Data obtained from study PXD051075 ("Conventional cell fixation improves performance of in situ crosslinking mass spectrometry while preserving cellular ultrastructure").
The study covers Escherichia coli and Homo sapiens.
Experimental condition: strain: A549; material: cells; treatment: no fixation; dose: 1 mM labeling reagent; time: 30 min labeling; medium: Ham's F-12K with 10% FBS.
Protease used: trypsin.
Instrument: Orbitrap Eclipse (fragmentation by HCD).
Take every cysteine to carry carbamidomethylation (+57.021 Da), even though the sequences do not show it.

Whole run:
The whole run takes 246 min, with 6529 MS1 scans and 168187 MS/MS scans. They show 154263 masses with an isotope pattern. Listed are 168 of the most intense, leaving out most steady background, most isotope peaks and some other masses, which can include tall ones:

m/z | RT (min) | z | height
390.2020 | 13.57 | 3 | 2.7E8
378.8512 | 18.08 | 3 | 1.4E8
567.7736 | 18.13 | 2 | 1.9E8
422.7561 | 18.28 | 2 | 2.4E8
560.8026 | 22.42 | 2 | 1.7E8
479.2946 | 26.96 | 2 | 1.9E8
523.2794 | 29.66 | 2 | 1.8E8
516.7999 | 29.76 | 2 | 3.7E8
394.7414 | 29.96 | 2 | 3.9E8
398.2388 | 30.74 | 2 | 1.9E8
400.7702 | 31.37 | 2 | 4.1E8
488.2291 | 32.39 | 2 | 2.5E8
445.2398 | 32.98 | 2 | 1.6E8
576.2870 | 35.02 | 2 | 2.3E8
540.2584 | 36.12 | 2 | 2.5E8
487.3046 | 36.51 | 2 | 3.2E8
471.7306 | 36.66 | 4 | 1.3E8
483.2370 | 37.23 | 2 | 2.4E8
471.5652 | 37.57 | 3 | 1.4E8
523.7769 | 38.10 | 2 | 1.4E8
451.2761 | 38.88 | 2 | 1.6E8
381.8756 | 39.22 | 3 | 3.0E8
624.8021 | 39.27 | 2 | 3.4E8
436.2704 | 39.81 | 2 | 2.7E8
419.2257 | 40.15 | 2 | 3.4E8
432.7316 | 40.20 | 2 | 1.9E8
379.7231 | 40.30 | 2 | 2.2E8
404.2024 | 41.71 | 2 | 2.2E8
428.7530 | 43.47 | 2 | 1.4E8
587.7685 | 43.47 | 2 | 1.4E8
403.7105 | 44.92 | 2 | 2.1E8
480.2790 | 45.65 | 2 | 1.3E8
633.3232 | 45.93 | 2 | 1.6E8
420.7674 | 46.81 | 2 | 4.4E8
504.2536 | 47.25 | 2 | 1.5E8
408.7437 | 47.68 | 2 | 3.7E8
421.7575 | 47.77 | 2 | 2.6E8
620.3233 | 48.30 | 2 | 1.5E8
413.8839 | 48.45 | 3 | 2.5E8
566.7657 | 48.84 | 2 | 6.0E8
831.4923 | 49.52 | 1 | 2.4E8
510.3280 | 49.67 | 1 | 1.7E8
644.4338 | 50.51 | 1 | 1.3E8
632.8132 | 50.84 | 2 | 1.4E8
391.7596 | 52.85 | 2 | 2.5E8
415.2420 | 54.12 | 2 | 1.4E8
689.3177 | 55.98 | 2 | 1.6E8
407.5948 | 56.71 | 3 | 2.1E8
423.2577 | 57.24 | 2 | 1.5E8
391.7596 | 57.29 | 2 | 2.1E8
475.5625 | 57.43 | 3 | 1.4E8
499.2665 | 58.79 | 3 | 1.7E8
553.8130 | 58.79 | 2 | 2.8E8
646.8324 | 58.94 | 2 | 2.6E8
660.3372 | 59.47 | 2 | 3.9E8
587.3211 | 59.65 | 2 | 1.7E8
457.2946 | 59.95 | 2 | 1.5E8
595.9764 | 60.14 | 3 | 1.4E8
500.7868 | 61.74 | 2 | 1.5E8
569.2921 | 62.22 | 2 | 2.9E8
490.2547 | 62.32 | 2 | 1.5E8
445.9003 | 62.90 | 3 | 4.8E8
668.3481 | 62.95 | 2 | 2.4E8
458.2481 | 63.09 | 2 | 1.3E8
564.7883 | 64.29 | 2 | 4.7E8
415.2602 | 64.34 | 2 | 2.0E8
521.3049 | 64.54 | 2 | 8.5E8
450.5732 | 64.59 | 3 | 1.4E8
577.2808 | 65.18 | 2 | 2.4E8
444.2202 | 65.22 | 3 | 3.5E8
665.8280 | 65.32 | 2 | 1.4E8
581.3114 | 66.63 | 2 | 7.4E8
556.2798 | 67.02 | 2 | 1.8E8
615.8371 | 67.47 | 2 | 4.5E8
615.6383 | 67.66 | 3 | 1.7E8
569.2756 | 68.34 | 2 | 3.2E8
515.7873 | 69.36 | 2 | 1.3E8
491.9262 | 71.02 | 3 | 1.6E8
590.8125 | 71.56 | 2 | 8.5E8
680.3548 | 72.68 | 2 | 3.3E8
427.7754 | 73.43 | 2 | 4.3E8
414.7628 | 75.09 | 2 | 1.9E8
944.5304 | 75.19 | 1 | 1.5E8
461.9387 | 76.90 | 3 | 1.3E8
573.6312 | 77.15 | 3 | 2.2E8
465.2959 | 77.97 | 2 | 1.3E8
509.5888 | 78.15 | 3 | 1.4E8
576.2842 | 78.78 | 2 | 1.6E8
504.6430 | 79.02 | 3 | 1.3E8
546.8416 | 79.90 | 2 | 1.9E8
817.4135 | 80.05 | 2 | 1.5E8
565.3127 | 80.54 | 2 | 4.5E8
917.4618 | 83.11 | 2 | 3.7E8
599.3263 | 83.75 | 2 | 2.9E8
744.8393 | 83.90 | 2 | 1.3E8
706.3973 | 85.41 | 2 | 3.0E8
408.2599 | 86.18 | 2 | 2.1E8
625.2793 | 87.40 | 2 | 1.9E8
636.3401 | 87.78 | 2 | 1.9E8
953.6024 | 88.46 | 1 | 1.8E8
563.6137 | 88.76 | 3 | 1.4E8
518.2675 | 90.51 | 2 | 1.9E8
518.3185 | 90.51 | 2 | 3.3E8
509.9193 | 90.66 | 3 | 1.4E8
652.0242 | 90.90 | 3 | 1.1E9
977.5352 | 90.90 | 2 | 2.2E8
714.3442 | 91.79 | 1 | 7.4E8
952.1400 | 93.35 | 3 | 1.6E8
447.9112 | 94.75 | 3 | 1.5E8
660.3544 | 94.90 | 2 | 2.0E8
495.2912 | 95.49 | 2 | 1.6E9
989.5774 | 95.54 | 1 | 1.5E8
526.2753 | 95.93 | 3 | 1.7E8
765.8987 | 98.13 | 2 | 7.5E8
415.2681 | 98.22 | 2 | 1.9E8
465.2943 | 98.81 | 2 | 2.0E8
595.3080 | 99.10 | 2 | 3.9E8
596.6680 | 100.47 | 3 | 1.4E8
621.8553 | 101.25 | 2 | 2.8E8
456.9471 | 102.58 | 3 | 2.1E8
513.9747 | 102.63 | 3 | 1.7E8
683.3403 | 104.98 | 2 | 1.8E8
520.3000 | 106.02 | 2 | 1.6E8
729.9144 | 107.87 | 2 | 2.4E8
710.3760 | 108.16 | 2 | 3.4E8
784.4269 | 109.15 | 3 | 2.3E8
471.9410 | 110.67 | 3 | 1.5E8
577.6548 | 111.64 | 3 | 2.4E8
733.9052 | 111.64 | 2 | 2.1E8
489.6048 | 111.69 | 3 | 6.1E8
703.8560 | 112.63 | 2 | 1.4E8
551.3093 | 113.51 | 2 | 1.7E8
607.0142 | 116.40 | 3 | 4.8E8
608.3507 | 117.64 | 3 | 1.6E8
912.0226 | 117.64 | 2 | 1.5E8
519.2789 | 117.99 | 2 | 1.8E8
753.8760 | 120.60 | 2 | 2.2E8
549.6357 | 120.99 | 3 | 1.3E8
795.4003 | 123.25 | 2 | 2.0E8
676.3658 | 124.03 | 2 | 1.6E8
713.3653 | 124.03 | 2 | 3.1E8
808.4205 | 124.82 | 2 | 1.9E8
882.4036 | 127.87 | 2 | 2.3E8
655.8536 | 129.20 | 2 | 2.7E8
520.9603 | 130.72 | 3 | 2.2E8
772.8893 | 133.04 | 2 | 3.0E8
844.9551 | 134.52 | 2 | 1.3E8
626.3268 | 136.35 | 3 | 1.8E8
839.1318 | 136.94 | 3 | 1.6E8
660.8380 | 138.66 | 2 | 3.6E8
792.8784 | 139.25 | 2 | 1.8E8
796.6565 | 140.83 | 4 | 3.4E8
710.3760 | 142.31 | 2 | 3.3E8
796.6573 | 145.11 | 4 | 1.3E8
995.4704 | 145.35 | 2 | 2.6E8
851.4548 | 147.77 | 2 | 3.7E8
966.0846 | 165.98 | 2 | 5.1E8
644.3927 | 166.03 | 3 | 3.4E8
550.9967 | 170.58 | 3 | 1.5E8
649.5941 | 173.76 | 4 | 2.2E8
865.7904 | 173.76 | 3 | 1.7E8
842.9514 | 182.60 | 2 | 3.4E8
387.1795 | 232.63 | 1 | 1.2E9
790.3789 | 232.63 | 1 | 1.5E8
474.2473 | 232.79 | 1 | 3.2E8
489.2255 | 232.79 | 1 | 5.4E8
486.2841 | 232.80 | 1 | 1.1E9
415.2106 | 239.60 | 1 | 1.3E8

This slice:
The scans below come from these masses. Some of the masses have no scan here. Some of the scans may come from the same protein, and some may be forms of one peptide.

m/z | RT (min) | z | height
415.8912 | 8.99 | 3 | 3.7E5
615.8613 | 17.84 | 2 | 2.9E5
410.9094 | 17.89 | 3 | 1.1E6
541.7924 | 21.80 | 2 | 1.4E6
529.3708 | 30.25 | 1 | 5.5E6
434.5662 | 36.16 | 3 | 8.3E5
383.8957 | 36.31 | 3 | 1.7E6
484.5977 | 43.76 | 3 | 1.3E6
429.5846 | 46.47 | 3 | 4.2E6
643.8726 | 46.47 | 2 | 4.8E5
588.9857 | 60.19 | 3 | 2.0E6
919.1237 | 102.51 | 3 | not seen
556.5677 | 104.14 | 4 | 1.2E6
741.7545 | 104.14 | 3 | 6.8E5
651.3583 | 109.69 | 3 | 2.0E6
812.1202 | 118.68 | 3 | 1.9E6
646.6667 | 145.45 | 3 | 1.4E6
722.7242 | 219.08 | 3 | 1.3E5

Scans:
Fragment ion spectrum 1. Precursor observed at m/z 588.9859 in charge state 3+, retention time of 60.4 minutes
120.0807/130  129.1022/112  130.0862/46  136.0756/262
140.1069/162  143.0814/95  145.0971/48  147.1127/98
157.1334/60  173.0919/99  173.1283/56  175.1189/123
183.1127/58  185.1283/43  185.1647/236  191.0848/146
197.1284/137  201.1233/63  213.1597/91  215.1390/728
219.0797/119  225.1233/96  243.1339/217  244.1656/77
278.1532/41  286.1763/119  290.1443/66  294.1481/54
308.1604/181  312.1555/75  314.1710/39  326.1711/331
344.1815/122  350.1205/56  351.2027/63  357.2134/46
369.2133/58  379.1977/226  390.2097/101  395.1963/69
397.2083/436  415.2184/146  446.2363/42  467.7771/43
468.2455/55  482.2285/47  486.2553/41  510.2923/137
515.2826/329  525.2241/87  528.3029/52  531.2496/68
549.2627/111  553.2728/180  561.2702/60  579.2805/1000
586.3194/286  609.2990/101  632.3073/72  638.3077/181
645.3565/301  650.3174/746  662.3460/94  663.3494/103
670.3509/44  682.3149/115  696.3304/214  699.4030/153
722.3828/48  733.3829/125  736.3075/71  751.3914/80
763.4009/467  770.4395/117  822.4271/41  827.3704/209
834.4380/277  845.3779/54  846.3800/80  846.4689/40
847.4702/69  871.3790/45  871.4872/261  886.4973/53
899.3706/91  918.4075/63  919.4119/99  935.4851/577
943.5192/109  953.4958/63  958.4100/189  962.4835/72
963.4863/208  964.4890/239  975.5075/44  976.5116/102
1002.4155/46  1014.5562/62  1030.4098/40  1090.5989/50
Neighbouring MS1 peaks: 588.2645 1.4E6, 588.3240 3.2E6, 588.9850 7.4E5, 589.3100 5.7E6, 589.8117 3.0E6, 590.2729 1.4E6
Peptide candidates:
#1 MGHAGAIIAGGK(prop)GGAK(prop)EK (40%)
Source protein: Succinate--CoA ligase [ADP/GDP-forming] subunit alpha, mitochondrial (SUCLG1, P53597), if the peptide is right
Labelled peaks: 147.1127: y1, 645.3565: y6, 886.4973: y8, 943.5192: y9, 1014.5562: y10, 525.2241: b6, 638.3077: b7, 751.3914: b8, 822.4271: b9, 129.1022: y1-H2O, 130.0862: y1-NH3, 733.3829: b8-H2O

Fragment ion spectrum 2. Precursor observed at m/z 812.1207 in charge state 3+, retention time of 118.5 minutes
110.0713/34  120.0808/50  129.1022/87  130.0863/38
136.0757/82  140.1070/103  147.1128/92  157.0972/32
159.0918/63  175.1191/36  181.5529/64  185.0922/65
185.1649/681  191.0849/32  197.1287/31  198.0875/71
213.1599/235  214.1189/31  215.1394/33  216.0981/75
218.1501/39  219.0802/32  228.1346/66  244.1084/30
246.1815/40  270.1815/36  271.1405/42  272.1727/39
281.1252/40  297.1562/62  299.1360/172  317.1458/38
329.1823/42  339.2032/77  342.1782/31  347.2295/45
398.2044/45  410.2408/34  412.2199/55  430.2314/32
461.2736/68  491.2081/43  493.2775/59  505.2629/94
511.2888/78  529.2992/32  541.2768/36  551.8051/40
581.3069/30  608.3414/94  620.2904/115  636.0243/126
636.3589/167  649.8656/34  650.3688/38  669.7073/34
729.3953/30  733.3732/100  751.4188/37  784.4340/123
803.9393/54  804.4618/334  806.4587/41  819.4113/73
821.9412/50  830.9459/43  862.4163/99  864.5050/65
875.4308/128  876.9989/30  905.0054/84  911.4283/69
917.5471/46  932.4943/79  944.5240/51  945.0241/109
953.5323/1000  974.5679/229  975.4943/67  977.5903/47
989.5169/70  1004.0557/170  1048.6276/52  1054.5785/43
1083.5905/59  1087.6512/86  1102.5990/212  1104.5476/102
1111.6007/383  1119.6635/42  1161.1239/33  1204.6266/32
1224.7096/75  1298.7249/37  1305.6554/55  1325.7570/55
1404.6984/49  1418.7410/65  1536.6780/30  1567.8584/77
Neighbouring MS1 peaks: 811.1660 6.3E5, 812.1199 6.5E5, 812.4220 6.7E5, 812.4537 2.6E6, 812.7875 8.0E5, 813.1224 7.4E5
Peptide candidates:
#1 LVGGTTPGK(prop)GGQTHLGLPVFNTVK (90%)
Source protein: Succinate--CoA ligase [ADP/GDP-forming] subunit alpha, mitochondrial (SUCLG1, P53597)
Labelled peaks: 147.1128: y1, 246.1815: y2, 347.2295: y3, 461.2736: y4, 608.3414: y5, 804.4618: y7, 917.5471: y8, 974.5679: y9, 1087.6512: y10, 1224.7096: y11, 1325.7570: y12, 1567.8584: y15, 784.4340: y15++, 905.0054: y17++, 953.5323: y18++, 1004.0557: y19++, 1054.5785: y20++, 1111.6007: y22++, 213.1599: b2, 270.1815: b3, 529.2992: b6, 129.1022: y1-H2O, 130.0863: y1-NH3, 944.5240: y18-H2O++, 945.0241: y18-NH3++, 1102.5990: y22-H2O++, 410.2408: b5-H2O, 511.2888: b6-H2O, 185.1649: a2, 157.0972: VG internal, 197.1287: PV internal, 198.0875: NT-H2O internal, 214.1189: VGG internal, 216.0981: NT internal, 317.1458: GGTT internal, 339.2032: PGK(prop) internal, 581.3069: PGK(prop)GGQ internal, 110.0713: imm H, 120.0808: imm F

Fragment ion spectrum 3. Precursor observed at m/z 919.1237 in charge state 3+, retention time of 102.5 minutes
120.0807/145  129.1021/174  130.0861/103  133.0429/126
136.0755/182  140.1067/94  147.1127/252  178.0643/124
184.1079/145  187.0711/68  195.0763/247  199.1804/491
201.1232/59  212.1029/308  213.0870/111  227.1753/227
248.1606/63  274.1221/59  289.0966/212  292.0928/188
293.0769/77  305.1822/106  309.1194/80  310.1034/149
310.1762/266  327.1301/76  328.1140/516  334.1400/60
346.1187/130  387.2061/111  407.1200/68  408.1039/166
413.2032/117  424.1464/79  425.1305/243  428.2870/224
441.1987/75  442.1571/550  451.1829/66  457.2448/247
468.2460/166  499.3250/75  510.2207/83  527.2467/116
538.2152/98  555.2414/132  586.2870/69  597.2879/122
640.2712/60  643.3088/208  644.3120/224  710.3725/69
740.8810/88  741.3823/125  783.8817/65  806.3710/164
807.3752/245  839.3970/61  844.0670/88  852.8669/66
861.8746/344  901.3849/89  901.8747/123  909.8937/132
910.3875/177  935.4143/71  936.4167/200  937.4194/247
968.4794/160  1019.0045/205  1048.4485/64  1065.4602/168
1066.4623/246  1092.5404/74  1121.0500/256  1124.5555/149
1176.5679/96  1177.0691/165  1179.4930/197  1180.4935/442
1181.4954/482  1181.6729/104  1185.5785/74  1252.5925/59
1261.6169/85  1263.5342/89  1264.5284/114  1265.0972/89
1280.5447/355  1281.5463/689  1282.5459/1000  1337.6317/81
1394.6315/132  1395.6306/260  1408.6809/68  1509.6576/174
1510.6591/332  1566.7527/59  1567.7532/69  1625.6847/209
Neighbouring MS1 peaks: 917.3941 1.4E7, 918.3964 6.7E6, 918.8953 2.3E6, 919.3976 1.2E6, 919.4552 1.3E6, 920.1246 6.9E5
Peptide candidates:
#1 IICQGFTGK(prop)QGTFHSQQALEYGTK (90%)
Source protein: Succinate--CoA ligase [ADP/GDP-forming] subunit alpha, mitochondrial (SUCLG1, P53597)
Labelled peaks: 147.1127: y1, 248.1606: y2, 305.1822: y3, 468.2460: y4, 597.2879: y5, 710.3725: y6, 1124.5555: y10, 1261.6169: y11, 1408.6809: y12, 1566.7527: y14, 783.8817: y14++, 968.4794: y17++, 1019.0045: y18++, 1092.5404: y19++, 1121.0500: y20++, 1265.0972: y22++, 227.1753: b2, 387.2061: b3, 129.1021: y1-H2O, 130.0861: y1-NH3, 839.3970: y15-NH3++, 1176.5679: y21-NH3++, 199.1804: a2, 120.0807: imm F, 133.0429: imm C(cam), 136.0755: imm Y, 1177.0691: y21-NH3++ iso1, 1567.7532: y14 iso1

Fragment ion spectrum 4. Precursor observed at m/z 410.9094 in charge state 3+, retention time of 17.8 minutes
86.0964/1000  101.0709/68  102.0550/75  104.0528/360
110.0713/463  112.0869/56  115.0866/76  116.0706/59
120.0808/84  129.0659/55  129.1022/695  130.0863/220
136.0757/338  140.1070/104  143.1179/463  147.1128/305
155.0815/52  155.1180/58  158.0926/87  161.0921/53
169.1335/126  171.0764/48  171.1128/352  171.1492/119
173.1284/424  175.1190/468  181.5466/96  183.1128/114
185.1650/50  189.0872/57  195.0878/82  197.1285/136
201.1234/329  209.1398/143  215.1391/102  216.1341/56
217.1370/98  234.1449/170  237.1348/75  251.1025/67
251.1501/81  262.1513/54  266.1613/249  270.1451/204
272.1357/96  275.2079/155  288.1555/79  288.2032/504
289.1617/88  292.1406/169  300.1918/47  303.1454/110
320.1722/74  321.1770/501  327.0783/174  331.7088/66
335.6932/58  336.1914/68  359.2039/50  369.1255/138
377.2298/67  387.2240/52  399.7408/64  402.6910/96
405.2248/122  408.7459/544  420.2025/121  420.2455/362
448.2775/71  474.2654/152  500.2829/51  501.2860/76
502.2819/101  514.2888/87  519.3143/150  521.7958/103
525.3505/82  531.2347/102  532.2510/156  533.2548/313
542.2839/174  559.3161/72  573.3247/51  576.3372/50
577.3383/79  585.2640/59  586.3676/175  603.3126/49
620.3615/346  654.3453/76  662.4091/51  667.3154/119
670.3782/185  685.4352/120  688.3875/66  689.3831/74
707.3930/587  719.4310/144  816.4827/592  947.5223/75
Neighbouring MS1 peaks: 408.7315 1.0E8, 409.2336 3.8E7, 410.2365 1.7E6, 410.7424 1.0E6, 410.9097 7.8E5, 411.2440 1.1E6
Peptide candidates:
#1 IGIMPGHIHKK (99%)
Source protein: Succinate--CoA ligase [ADP/GDP-forming] subunit alpha, mitochondrial (SUCLG1, P53597)
Labelled peaks: 147.1128: y1, 275.2079: y2, 525.3505: y4, 662.4091: y5, 331.7088: y5++, 719.4310: y6, 816.4827: y7, 408.7459: y7++, 947.5223: y8, 474.2654: y8++, 559.3161: y10++, 171.1128: b2, 129.1022: y1-H2O, 130.0863: y1-NH3, 143.1179: a2, 292.1406: PGH internal, 405.2248: PGHI internal, 542.2839: PGHIH internal, 670.3782: PGHIHK internal, 86.0964: imm L/I, 104.0528: imm M, 110.0713: imm H

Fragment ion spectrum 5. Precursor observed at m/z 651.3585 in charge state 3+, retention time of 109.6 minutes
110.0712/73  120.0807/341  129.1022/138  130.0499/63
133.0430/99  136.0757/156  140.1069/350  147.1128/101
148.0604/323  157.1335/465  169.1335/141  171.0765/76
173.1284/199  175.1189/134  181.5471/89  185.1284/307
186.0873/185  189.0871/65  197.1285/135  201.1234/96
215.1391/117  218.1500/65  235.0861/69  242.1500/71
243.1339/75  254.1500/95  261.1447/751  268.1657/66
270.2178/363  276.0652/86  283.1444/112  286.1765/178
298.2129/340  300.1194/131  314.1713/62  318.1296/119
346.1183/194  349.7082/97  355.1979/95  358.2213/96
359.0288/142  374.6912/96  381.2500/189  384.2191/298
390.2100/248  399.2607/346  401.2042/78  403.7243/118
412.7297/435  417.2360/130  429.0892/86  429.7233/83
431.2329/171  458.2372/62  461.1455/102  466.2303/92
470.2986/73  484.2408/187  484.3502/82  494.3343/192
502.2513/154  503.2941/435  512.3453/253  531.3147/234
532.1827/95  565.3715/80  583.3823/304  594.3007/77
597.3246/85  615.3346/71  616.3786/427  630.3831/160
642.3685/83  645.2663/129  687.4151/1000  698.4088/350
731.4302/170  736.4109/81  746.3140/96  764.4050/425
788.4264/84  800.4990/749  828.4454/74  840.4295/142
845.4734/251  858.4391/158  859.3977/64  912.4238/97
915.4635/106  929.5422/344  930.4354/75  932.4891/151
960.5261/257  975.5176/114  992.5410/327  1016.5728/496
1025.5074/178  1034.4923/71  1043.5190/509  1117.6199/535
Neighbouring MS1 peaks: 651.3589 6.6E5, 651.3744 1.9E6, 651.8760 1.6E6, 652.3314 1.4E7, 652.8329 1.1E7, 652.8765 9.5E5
Peptide candidates:
#1 GGQTHLGLPVFNTVK(prop)EAK (90%)
Source protein: Succinate--CoA ligase [ADP/GDP-forming] subunit alpha, mitochondrial (SUCLG1, P53597)
Labelled peaks: 147.1128: y1, 218.1500: y2, 531.3147: y4, 630.3831: y5, 731.4302: y6, 845.4734: y7, 992.5410: y8, 594.3007: b6, 764.4050: b8, 431.2329: b9++, 960.5261: b10, 129.1022: y1-H2O, 201.1234: y2-NH3, 828.4454: y7-NH3, 975.5176: y8-NH3, 642.3685: y11-H2O++, 736.4109: a8, 110.0712: imm H, 120.0807: imm F

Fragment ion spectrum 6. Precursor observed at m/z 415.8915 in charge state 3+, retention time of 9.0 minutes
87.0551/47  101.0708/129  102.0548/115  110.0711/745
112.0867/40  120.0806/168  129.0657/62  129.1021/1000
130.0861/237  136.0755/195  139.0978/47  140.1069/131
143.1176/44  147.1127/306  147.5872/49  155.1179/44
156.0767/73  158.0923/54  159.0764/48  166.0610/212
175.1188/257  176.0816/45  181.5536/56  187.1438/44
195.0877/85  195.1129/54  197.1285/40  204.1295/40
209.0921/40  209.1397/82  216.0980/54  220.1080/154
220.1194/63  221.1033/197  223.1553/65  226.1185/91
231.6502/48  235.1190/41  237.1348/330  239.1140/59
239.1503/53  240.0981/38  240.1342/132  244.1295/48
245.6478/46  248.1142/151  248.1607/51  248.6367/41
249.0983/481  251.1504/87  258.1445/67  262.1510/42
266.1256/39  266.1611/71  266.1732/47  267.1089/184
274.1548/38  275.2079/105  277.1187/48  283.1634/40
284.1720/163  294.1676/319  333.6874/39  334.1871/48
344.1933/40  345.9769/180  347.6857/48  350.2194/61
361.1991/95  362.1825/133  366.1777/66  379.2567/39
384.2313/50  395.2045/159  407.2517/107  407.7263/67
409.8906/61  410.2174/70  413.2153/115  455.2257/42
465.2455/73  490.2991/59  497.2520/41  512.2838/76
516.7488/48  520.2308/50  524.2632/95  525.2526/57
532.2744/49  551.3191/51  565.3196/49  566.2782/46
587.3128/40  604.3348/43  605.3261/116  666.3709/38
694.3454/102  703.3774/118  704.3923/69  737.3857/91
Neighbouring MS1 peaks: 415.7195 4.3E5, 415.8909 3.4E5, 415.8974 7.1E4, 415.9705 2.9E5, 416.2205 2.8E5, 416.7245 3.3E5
Peptide candidates:
#1 QHLYVDKNTK (99%)
Source protein: Succinate--CoA ligase [ADP/GDP-forming] subunit alpha, mitochondrial (SUCLG1, P53597)
Labelled peaks: 147.1127: y1, 248.1607: y2, 490.2991: y4, 605.3261: y5, 704.3923: y6, 266.1256: b2, 129.1021: y1-H2O, 130.0861: y1-NH3, 344.1933: y3-H2O, 587.3128: y5-H2O, 248.1142: b2-H2O, 249.0983: b2-NH3, 361.1991: b3-H2O, 362.1825: b3-NH3, 524.2632: b4-H2O, 101.0708: a1, 409.8906: precursor-H2O+++, 410.2174: precursor-NH3+++, 87.0551: imm N, 110.0711: imm H, 136.0755: imm Y

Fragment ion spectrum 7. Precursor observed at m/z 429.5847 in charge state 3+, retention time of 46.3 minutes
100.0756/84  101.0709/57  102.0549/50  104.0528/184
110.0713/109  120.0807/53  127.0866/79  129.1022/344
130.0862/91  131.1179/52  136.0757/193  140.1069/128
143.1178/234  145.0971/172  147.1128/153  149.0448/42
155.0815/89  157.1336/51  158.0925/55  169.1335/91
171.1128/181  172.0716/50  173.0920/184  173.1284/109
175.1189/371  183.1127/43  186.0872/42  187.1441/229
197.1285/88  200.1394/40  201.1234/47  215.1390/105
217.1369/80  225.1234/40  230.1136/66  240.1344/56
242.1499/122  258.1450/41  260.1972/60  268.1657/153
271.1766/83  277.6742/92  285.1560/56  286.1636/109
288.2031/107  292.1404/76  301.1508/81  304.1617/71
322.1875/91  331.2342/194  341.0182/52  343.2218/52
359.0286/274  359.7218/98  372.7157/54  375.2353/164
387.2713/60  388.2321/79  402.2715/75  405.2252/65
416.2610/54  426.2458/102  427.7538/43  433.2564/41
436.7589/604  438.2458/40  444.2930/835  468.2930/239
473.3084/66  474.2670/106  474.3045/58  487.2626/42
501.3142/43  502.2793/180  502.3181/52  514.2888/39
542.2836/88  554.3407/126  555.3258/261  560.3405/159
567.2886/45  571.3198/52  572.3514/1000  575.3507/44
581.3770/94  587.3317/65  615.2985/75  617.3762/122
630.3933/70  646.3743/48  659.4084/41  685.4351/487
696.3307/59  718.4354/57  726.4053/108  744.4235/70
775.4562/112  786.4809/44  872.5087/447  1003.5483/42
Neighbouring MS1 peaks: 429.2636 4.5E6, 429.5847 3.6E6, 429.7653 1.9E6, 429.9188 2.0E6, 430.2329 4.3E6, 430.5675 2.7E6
Relative to scan 4, the neutral mass is about 56.03 Da heavier. Shared peaks include scan 4's b2 and y1. Shifted by that mass, divided by the ion's charge: scan 4's y2 to 331.2342, y4 to 581.3770, y5 to 718.4354, y5++ to 359.7218, y6 to 775.4562.
Peptide candidates:
#1 IGIMPGHIHK(prop)K (90%)
Source protein: Succinate--CoA ligase [ADP/GDP-forming] subunit alpha, mitochondrial (SUCLG1, P53597)
Labelled peaks: 147.1128: y1, 331.2342: y2, 468.2930: y3, 581.3770: y4, 718.4354: y5, 359.7218: y5++, 775.4562: y6, 388.2321: y6++, 872.5087: y7, 436.7589: y7++, 1003.5483: y8, 502.2793: y8++, 587.3317: y10++, 171.1128: b2, 129.1022: y1-H2O, 130.0862: y1-NH3, 143.1178: a2, 292.1404: PGH internal, 405.2252: PGHI internal, 542.2836: PGHIH internal, 726.4053: PGHIHK(prop) internal, 104.0528: imm M, 110.0713: imm H

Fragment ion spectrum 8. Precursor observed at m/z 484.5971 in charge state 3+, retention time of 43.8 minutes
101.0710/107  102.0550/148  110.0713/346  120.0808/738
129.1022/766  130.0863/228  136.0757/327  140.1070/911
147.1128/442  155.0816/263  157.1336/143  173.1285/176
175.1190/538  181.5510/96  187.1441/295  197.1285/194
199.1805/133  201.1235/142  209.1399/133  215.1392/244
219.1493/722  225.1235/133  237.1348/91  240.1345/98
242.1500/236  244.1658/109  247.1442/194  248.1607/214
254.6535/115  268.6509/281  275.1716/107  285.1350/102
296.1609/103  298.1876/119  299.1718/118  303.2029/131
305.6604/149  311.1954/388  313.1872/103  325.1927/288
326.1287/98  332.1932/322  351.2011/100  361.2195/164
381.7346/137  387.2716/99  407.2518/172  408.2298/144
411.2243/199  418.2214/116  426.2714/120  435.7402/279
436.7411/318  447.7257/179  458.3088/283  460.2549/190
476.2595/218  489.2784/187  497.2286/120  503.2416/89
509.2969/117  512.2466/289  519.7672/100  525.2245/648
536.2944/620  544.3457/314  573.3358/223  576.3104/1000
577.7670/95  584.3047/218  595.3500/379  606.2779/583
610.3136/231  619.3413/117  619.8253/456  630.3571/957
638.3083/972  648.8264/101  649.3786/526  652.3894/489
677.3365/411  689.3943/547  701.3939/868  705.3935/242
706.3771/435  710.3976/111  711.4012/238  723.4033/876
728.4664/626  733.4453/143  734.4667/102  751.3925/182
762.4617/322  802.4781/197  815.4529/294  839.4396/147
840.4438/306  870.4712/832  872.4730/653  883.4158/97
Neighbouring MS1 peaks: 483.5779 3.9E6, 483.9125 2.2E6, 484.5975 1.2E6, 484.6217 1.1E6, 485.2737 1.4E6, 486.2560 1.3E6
Peptide candidates:
#1 MGHAGAIIAGGK(prop)GGAK (90%)
Source protein: Succinate--CoA ligase [ADP/GDP-forming] subunit alpha, mitochondrial (SUCLG1, P53597)
Labelled peaks: 147.1128: y1, 275.1716: y3, 332.1932: y4, 573.3358: y6, 630.3571: y7, 701.3939: y8, 351.2011: y8++, 326.1287: b3, 525.2245: b6, 638.3083: b7, 751.3925: b8, 129.1022: y1-H2O, 130.0863: y1-NH3, 201.1235: y2-NH3, 497.2286: a6, 610.3136: a7, 110.0713: imm H

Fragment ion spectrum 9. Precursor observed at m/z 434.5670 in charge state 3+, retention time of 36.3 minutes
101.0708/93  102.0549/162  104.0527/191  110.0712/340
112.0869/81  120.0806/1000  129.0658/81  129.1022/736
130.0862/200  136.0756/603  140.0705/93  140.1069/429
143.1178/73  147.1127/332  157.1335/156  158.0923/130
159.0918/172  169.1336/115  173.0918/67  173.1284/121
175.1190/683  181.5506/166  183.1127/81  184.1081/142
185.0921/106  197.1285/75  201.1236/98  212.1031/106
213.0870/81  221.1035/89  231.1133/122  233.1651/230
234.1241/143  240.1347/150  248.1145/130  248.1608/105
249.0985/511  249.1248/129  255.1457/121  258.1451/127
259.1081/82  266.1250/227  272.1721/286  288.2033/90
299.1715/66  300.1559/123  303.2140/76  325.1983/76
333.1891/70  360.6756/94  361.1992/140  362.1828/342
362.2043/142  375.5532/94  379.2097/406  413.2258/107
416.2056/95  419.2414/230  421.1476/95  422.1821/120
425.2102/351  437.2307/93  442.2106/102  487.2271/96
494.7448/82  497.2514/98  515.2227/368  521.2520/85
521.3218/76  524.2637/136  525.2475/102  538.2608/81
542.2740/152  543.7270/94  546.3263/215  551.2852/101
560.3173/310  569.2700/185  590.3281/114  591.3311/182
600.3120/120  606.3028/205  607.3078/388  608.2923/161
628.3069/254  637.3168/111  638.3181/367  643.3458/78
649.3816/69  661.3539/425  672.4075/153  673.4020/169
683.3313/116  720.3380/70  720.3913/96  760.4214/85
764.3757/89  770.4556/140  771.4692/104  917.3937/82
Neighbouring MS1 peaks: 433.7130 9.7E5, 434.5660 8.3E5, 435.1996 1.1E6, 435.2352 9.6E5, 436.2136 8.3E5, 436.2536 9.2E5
Compared with scan 6, the neutral mass is about 56.03 Da heavier. Recurring here: that scan's b2, y1 and y2. Shifted by that mass: scan 6's y4 to 546.3263, y5 to 661.3539, y6 to 760.4214.
Peptide candidates:
#1 QHLYVDK(prop)NTK (90%)
Source protein: Succinate--CoA ligase [ADP/GDP-forming] subunit alpha, mitochondrial (SUCLG1, P53597)
Labelled peaks: 147.1127: y1, 248.1608: y2, 362.2043: y3, 546.3263: y4, 661.3539: y5, 760.4214: y6, 266.1250: b2, 379.2097: b3, 542.2740: b4, 129.1022: y1-H2O, 130.0862: y1-NH3, 173.0918: y3-NH3++, 643.3458: y5-H2O, 248.1145: b2-H2O, 249.0985: b2-NH3, 361.1992: b3-H2O, 362.1828: b3-NH3, 524.2637: b4-H2O, 525.2475: b4-NH3, 101.0708: a1, 110.0712: imm H, 136.0756: imm Y

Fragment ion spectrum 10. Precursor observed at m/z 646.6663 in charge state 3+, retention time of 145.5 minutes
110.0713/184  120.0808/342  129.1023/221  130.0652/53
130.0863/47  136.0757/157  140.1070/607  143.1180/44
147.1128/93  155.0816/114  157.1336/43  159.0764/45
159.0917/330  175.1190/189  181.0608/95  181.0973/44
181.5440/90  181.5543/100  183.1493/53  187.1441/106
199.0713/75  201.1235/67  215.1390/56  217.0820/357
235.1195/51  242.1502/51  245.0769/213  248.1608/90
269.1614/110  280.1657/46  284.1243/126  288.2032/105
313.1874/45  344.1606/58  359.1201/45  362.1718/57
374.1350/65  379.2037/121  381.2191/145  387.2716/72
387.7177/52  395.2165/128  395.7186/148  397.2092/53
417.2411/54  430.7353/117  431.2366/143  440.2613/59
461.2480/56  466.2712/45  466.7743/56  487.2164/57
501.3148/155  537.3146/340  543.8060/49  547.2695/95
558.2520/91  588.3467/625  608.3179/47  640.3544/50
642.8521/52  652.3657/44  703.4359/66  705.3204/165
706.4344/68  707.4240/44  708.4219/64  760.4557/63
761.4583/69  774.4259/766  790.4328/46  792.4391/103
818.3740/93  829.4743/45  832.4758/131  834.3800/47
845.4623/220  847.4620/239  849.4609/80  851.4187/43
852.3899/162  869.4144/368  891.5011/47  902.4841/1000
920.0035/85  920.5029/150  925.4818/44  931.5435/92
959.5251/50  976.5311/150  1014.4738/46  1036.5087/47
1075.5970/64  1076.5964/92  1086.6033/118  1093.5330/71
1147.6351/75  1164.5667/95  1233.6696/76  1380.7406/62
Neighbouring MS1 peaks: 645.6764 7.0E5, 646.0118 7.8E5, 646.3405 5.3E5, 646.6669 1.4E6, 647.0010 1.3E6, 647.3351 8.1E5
Peptide candidates: unassigned

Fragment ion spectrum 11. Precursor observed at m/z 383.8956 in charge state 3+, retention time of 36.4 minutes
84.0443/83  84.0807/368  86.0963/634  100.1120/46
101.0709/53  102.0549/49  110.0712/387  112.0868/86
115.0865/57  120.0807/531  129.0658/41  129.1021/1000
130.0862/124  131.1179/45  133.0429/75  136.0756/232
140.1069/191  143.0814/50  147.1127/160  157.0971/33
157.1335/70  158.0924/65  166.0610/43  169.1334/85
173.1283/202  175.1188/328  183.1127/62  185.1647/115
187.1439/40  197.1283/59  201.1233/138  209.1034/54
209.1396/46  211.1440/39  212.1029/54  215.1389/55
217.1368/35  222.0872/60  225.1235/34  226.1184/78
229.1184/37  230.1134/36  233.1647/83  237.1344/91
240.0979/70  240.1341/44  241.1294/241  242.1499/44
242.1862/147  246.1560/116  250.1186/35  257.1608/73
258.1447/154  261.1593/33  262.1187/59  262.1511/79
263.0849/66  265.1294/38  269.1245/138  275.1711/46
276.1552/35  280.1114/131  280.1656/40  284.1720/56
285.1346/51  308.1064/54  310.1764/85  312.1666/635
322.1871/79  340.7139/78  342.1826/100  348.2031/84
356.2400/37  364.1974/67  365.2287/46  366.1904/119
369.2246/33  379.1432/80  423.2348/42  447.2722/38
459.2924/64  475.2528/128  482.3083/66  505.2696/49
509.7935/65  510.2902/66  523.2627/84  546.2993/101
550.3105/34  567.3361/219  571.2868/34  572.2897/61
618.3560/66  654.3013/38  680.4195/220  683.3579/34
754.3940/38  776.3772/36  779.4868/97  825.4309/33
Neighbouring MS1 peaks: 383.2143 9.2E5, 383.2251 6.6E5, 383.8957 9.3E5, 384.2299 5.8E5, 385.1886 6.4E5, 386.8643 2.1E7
Peptide candidates:
#1 IQEVLK(prop)HAR (90%)
Source protein: Large ribosomal subunit protein bL20m (MRPL20, Q9BYC9)
Labelled peaks: 175.1188: y1, 246.1560: y2, 567.3361: y4, 284.1720: y4++, 680.4195: y5, 340.7139: y5++, 779.4868: y6, 242.1499: b2, 158.0924: y1-NH3, 366.1904: y3-NH3, 550.3105: y4-NH3, 509.7935: y8-H2O++, 510.2902: y8-NH3++, 225.1235: b2-NH3, 84.0443: imm E-H2O, 86.0963: imm L/I, 101.0709: imm Q, 102.0549: imm E, 110.0712: imm H, 112.0868: imm R-NH3

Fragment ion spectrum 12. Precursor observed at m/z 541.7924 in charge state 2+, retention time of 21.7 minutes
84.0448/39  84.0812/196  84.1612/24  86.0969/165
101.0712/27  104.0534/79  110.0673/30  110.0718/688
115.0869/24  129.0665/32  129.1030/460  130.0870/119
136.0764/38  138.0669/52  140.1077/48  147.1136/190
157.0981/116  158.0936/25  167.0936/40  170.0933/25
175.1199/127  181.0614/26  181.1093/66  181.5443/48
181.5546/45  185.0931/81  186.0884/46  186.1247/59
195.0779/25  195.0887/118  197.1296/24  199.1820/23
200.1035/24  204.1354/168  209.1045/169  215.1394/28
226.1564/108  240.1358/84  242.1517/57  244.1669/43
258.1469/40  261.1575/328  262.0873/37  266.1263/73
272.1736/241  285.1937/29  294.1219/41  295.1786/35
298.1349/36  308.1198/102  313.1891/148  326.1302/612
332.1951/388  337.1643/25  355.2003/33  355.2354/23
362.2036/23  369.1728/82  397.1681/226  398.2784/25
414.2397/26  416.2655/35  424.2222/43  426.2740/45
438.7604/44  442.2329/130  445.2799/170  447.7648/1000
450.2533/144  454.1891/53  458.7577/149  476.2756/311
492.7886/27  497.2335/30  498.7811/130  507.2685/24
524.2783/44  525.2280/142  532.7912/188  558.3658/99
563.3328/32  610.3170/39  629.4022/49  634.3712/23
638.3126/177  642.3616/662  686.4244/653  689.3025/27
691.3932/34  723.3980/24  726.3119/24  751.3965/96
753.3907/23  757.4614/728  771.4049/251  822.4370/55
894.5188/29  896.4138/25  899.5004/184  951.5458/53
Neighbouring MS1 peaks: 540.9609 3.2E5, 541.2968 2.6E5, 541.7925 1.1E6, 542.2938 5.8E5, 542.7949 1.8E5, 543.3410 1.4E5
Relative to scan 8, the neutral mass is about 369.20 Da lighter. Shared peaks include that scan's b3, b6, b7, b8 and y1. Moved by the same mass: scan 8's y6 to 204.1354 (y2 here), y7 to 261.1575 (y3 here), y8 to 332.1951 (y4 here).
Peptide candidates:
#1 MGHAGAIIAGGK (99%)
Source protein: Succinate--CoA ligase [ADP/GDP-forming] subunit alpha, mitochondrial (SUCLG1, P53597) (or a close relative)
Labelled peaks: 147.1136: y1, 204.1354: y2, 261.1575: y3, 332.1951: y4, 445.2799: y5, 558.3658: y6, 629.4022: y7, 686.4244: y8, 757.4614: y9, 894.5188: y10, 447.7648: y10++, 951.5458: y11, 476.2756: y11++, 326.1302: b3, 397.1681: b4, 454.1891: b5, 525.2280: b6, 638.3126: b7, 751.3965: b8, 822.4370: b9, 129.1030: y1-H2O, 130.0870: y1-NH3, 186.1247: y2-H2O, 308.1198: b3-H2O, 298.1349: a3, 369.1728: a4, 497.2335: a6, 610.3170: a7, 723.3980: a8, 532.7912: precursor-H2O++, 101.0712: AG-CO internal, 129.0665: AG internal, 167.0936: GH-CO internal, 181.1093: HA-CO internal, 186.0884: AGG internal, 195.0887: GH internal, 200.1035: AGA internal, 209.1045: HA internal, 242.1517: GAI internal, 266.1263: GHA internal, 313.1891: AGAI internal, 337.1643: HAGA internal, 355.2354: GAII internal, 84.0812: imm K-NH3, 86.0969: imm L/I, 104.0534: imm M, 110.0718: imm H

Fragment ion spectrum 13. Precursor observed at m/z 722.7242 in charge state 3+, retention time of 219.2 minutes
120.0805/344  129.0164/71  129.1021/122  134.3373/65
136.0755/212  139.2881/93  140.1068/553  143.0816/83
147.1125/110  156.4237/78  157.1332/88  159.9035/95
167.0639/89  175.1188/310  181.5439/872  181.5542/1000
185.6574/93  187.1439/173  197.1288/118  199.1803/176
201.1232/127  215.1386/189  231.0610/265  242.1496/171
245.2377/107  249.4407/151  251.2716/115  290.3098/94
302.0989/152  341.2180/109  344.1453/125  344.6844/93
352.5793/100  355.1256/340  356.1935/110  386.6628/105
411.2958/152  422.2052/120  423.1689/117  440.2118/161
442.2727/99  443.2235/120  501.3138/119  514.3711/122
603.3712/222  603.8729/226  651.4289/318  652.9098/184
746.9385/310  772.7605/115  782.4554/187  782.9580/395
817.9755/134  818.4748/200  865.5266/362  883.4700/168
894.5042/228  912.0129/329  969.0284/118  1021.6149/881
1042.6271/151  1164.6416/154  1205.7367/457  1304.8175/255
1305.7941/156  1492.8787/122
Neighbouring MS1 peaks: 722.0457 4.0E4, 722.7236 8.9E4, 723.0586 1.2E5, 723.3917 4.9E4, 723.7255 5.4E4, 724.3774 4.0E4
Peptide candidates:
#1 DDISTAAGMVK(prop)GVVDHLLLR (90%)
Source protein: Cyclic GMP-AMP synthase (CGAS, Q8N884)
Labelled peaks: 175.1188: y1, 514.3711: y4, 651.4289: y5, 865.5266: y7, 1021.6149: y9, 1205.7367: y10, 603.3712: y10++, 652.9098: y11++, 1492.8787: y13, 746.9385: y13++, 782.4554: y14++, 817.9755: y15++, 912.0129: y17++, 231.0610: b2, 344.1453: b3, 341.2180: VK(prop)G internal, 603.8729: y10++ iso1, 818.4748: y15++ iso1

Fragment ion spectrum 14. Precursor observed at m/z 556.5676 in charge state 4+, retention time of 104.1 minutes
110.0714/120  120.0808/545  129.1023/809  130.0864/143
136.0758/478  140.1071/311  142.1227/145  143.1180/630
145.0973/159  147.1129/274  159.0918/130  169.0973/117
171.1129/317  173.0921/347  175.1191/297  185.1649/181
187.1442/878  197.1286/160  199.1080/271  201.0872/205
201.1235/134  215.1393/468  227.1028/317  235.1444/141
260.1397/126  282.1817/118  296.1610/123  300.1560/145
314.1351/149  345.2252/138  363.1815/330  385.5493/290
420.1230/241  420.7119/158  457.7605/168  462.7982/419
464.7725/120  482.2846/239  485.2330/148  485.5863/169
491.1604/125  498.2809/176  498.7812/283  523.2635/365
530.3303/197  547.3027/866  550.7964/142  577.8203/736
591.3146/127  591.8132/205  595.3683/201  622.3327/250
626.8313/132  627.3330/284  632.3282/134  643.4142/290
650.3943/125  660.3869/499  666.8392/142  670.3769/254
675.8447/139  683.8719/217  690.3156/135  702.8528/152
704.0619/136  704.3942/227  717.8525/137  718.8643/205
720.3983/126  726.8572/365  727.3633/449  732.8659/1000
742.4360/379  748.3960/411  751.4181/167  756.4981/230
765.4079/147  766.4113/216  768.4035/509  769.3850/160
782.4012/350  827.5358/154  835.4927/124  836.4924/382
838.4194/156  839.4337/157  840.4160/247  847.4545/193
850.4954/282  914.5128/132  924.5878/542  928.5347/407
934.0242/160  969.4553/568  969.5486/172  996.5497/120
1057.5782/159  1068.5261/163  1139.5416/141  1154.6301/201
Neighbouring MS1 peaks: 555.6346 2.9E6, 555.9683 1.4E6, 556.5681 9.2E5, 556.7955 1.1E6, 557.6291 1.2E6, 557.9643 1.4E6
Peptide candidates:
#1 ITAASQEHGLKYPALIGNLVK (99%)
Source protein: Large ribosomal subunit protein bL20m (MRPL20, Q9BYC9)
Labelled peaks: 147.1129: y1, 530.3303: y5, 643.4142: y6, 756.4981: y7, 827.5358: y8, 924.5878: y9, 462.7982: y9++, 934.0242: y17++, 969.5486: y18++, 670.3769: y19+++, 704.0619: y20+++, 215.1393: b2, 622.3327: b18+++, 129.1023: y1-H2O, 130.0864: y1-NH3, 996.5497: y19-NH3++, 197.1286: b2-H2O, 187.1442: a2, 282.1817: PAL internal, 110.0714: imm H, 136.0758: imm Y, 704.3942: y20+++ iso1
Probable second peptide in the scan: MGQRPAAGAEVPESVFLHLGR/4 at m/z 556.29, with 175.1191: y1, 345.2252: y3, 482.2846: y4, 595.3683: y5, 742.4360: y6, 840.4160: b9, 928.5347: y8, 969.4553: b10, 1057.5782: y9, 1068.5261: b11, 1154.6301: y10

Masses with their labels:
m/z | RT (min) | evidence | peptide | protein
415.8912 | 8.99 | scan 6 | QHLYVDKNTK | SUCLG1
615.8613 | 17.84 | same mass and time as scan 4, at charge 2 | IGIMPGHIHKK | SUCLG1
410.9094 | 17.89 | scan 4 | IGIMPGHIHKK | SUCLG1
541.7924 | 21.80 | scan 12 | MGHAGAIIAGGK | SUCLG1 (or a close relative)
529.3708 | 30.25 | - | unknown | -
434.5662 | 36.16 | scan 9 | QHLYVDK(prop)NTK | SUCLG1
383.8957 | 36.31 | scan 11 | IQEVLK(prop)HAR | MRPL20
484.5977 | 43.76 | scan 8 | MGHAGAIIAGGK(prop)GGAK | SUCLG1
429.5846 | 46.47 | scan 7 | IGIMPGHIHK(prop)K | SUCLG1
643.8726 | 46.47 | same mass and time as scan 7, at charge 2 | IGIMPGHIHK(prop)K | SUCLG1
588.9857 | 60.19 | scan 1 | MGHAGAIIAGGK(prop)GGAK(prop)EK (only a guess) | SUCLG1, if the peptide is right
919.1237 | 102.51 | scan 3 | IICQGFTGK(prop)QGTFHSQQALEYGTK | SUCLG1
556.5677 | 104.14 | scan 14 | ITAASQEHGLKYPALIGNLVK | MRPL20
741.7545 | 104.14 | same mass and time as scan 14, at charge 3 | ITAASQEHGLKYPALIGNLVK | MRPL20
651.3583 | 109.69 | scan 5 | GGQTHLGLPVFNTVK(prop)EAK | SUCLG1
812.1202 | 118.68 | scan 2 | LVGGTTPGK(prop)GGQTHLGLPVFNTVK | SUCLG1
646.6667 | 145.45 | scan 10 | unknown | -
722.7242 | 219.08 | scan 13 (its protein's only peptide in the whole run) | DDISTAAGMVK(prop)GVVDHLLLR | CGAS (rests on one peptide)

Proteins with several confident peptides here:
- Scans 2, 3, 4, 5, 6, 7, 8, 9 and 12: 7 peptides of Succinate--CoA ligase [ADP/GDP-forming] subunit alpha, mitochondrial (SUCLG1, P53597). These scans cover residues 48-108, 183-193 and 297-312 of its 346 residues. 1 of the peptides could also come from a close relative. Scan 1 may belong here too.
- Scans 11 and 14: 2 peptides of Large ribosomal subunit protein bL20m (MRPL20, Q9BYC9). These scans cover residues 21-29 and 72-92 of its 149 residues.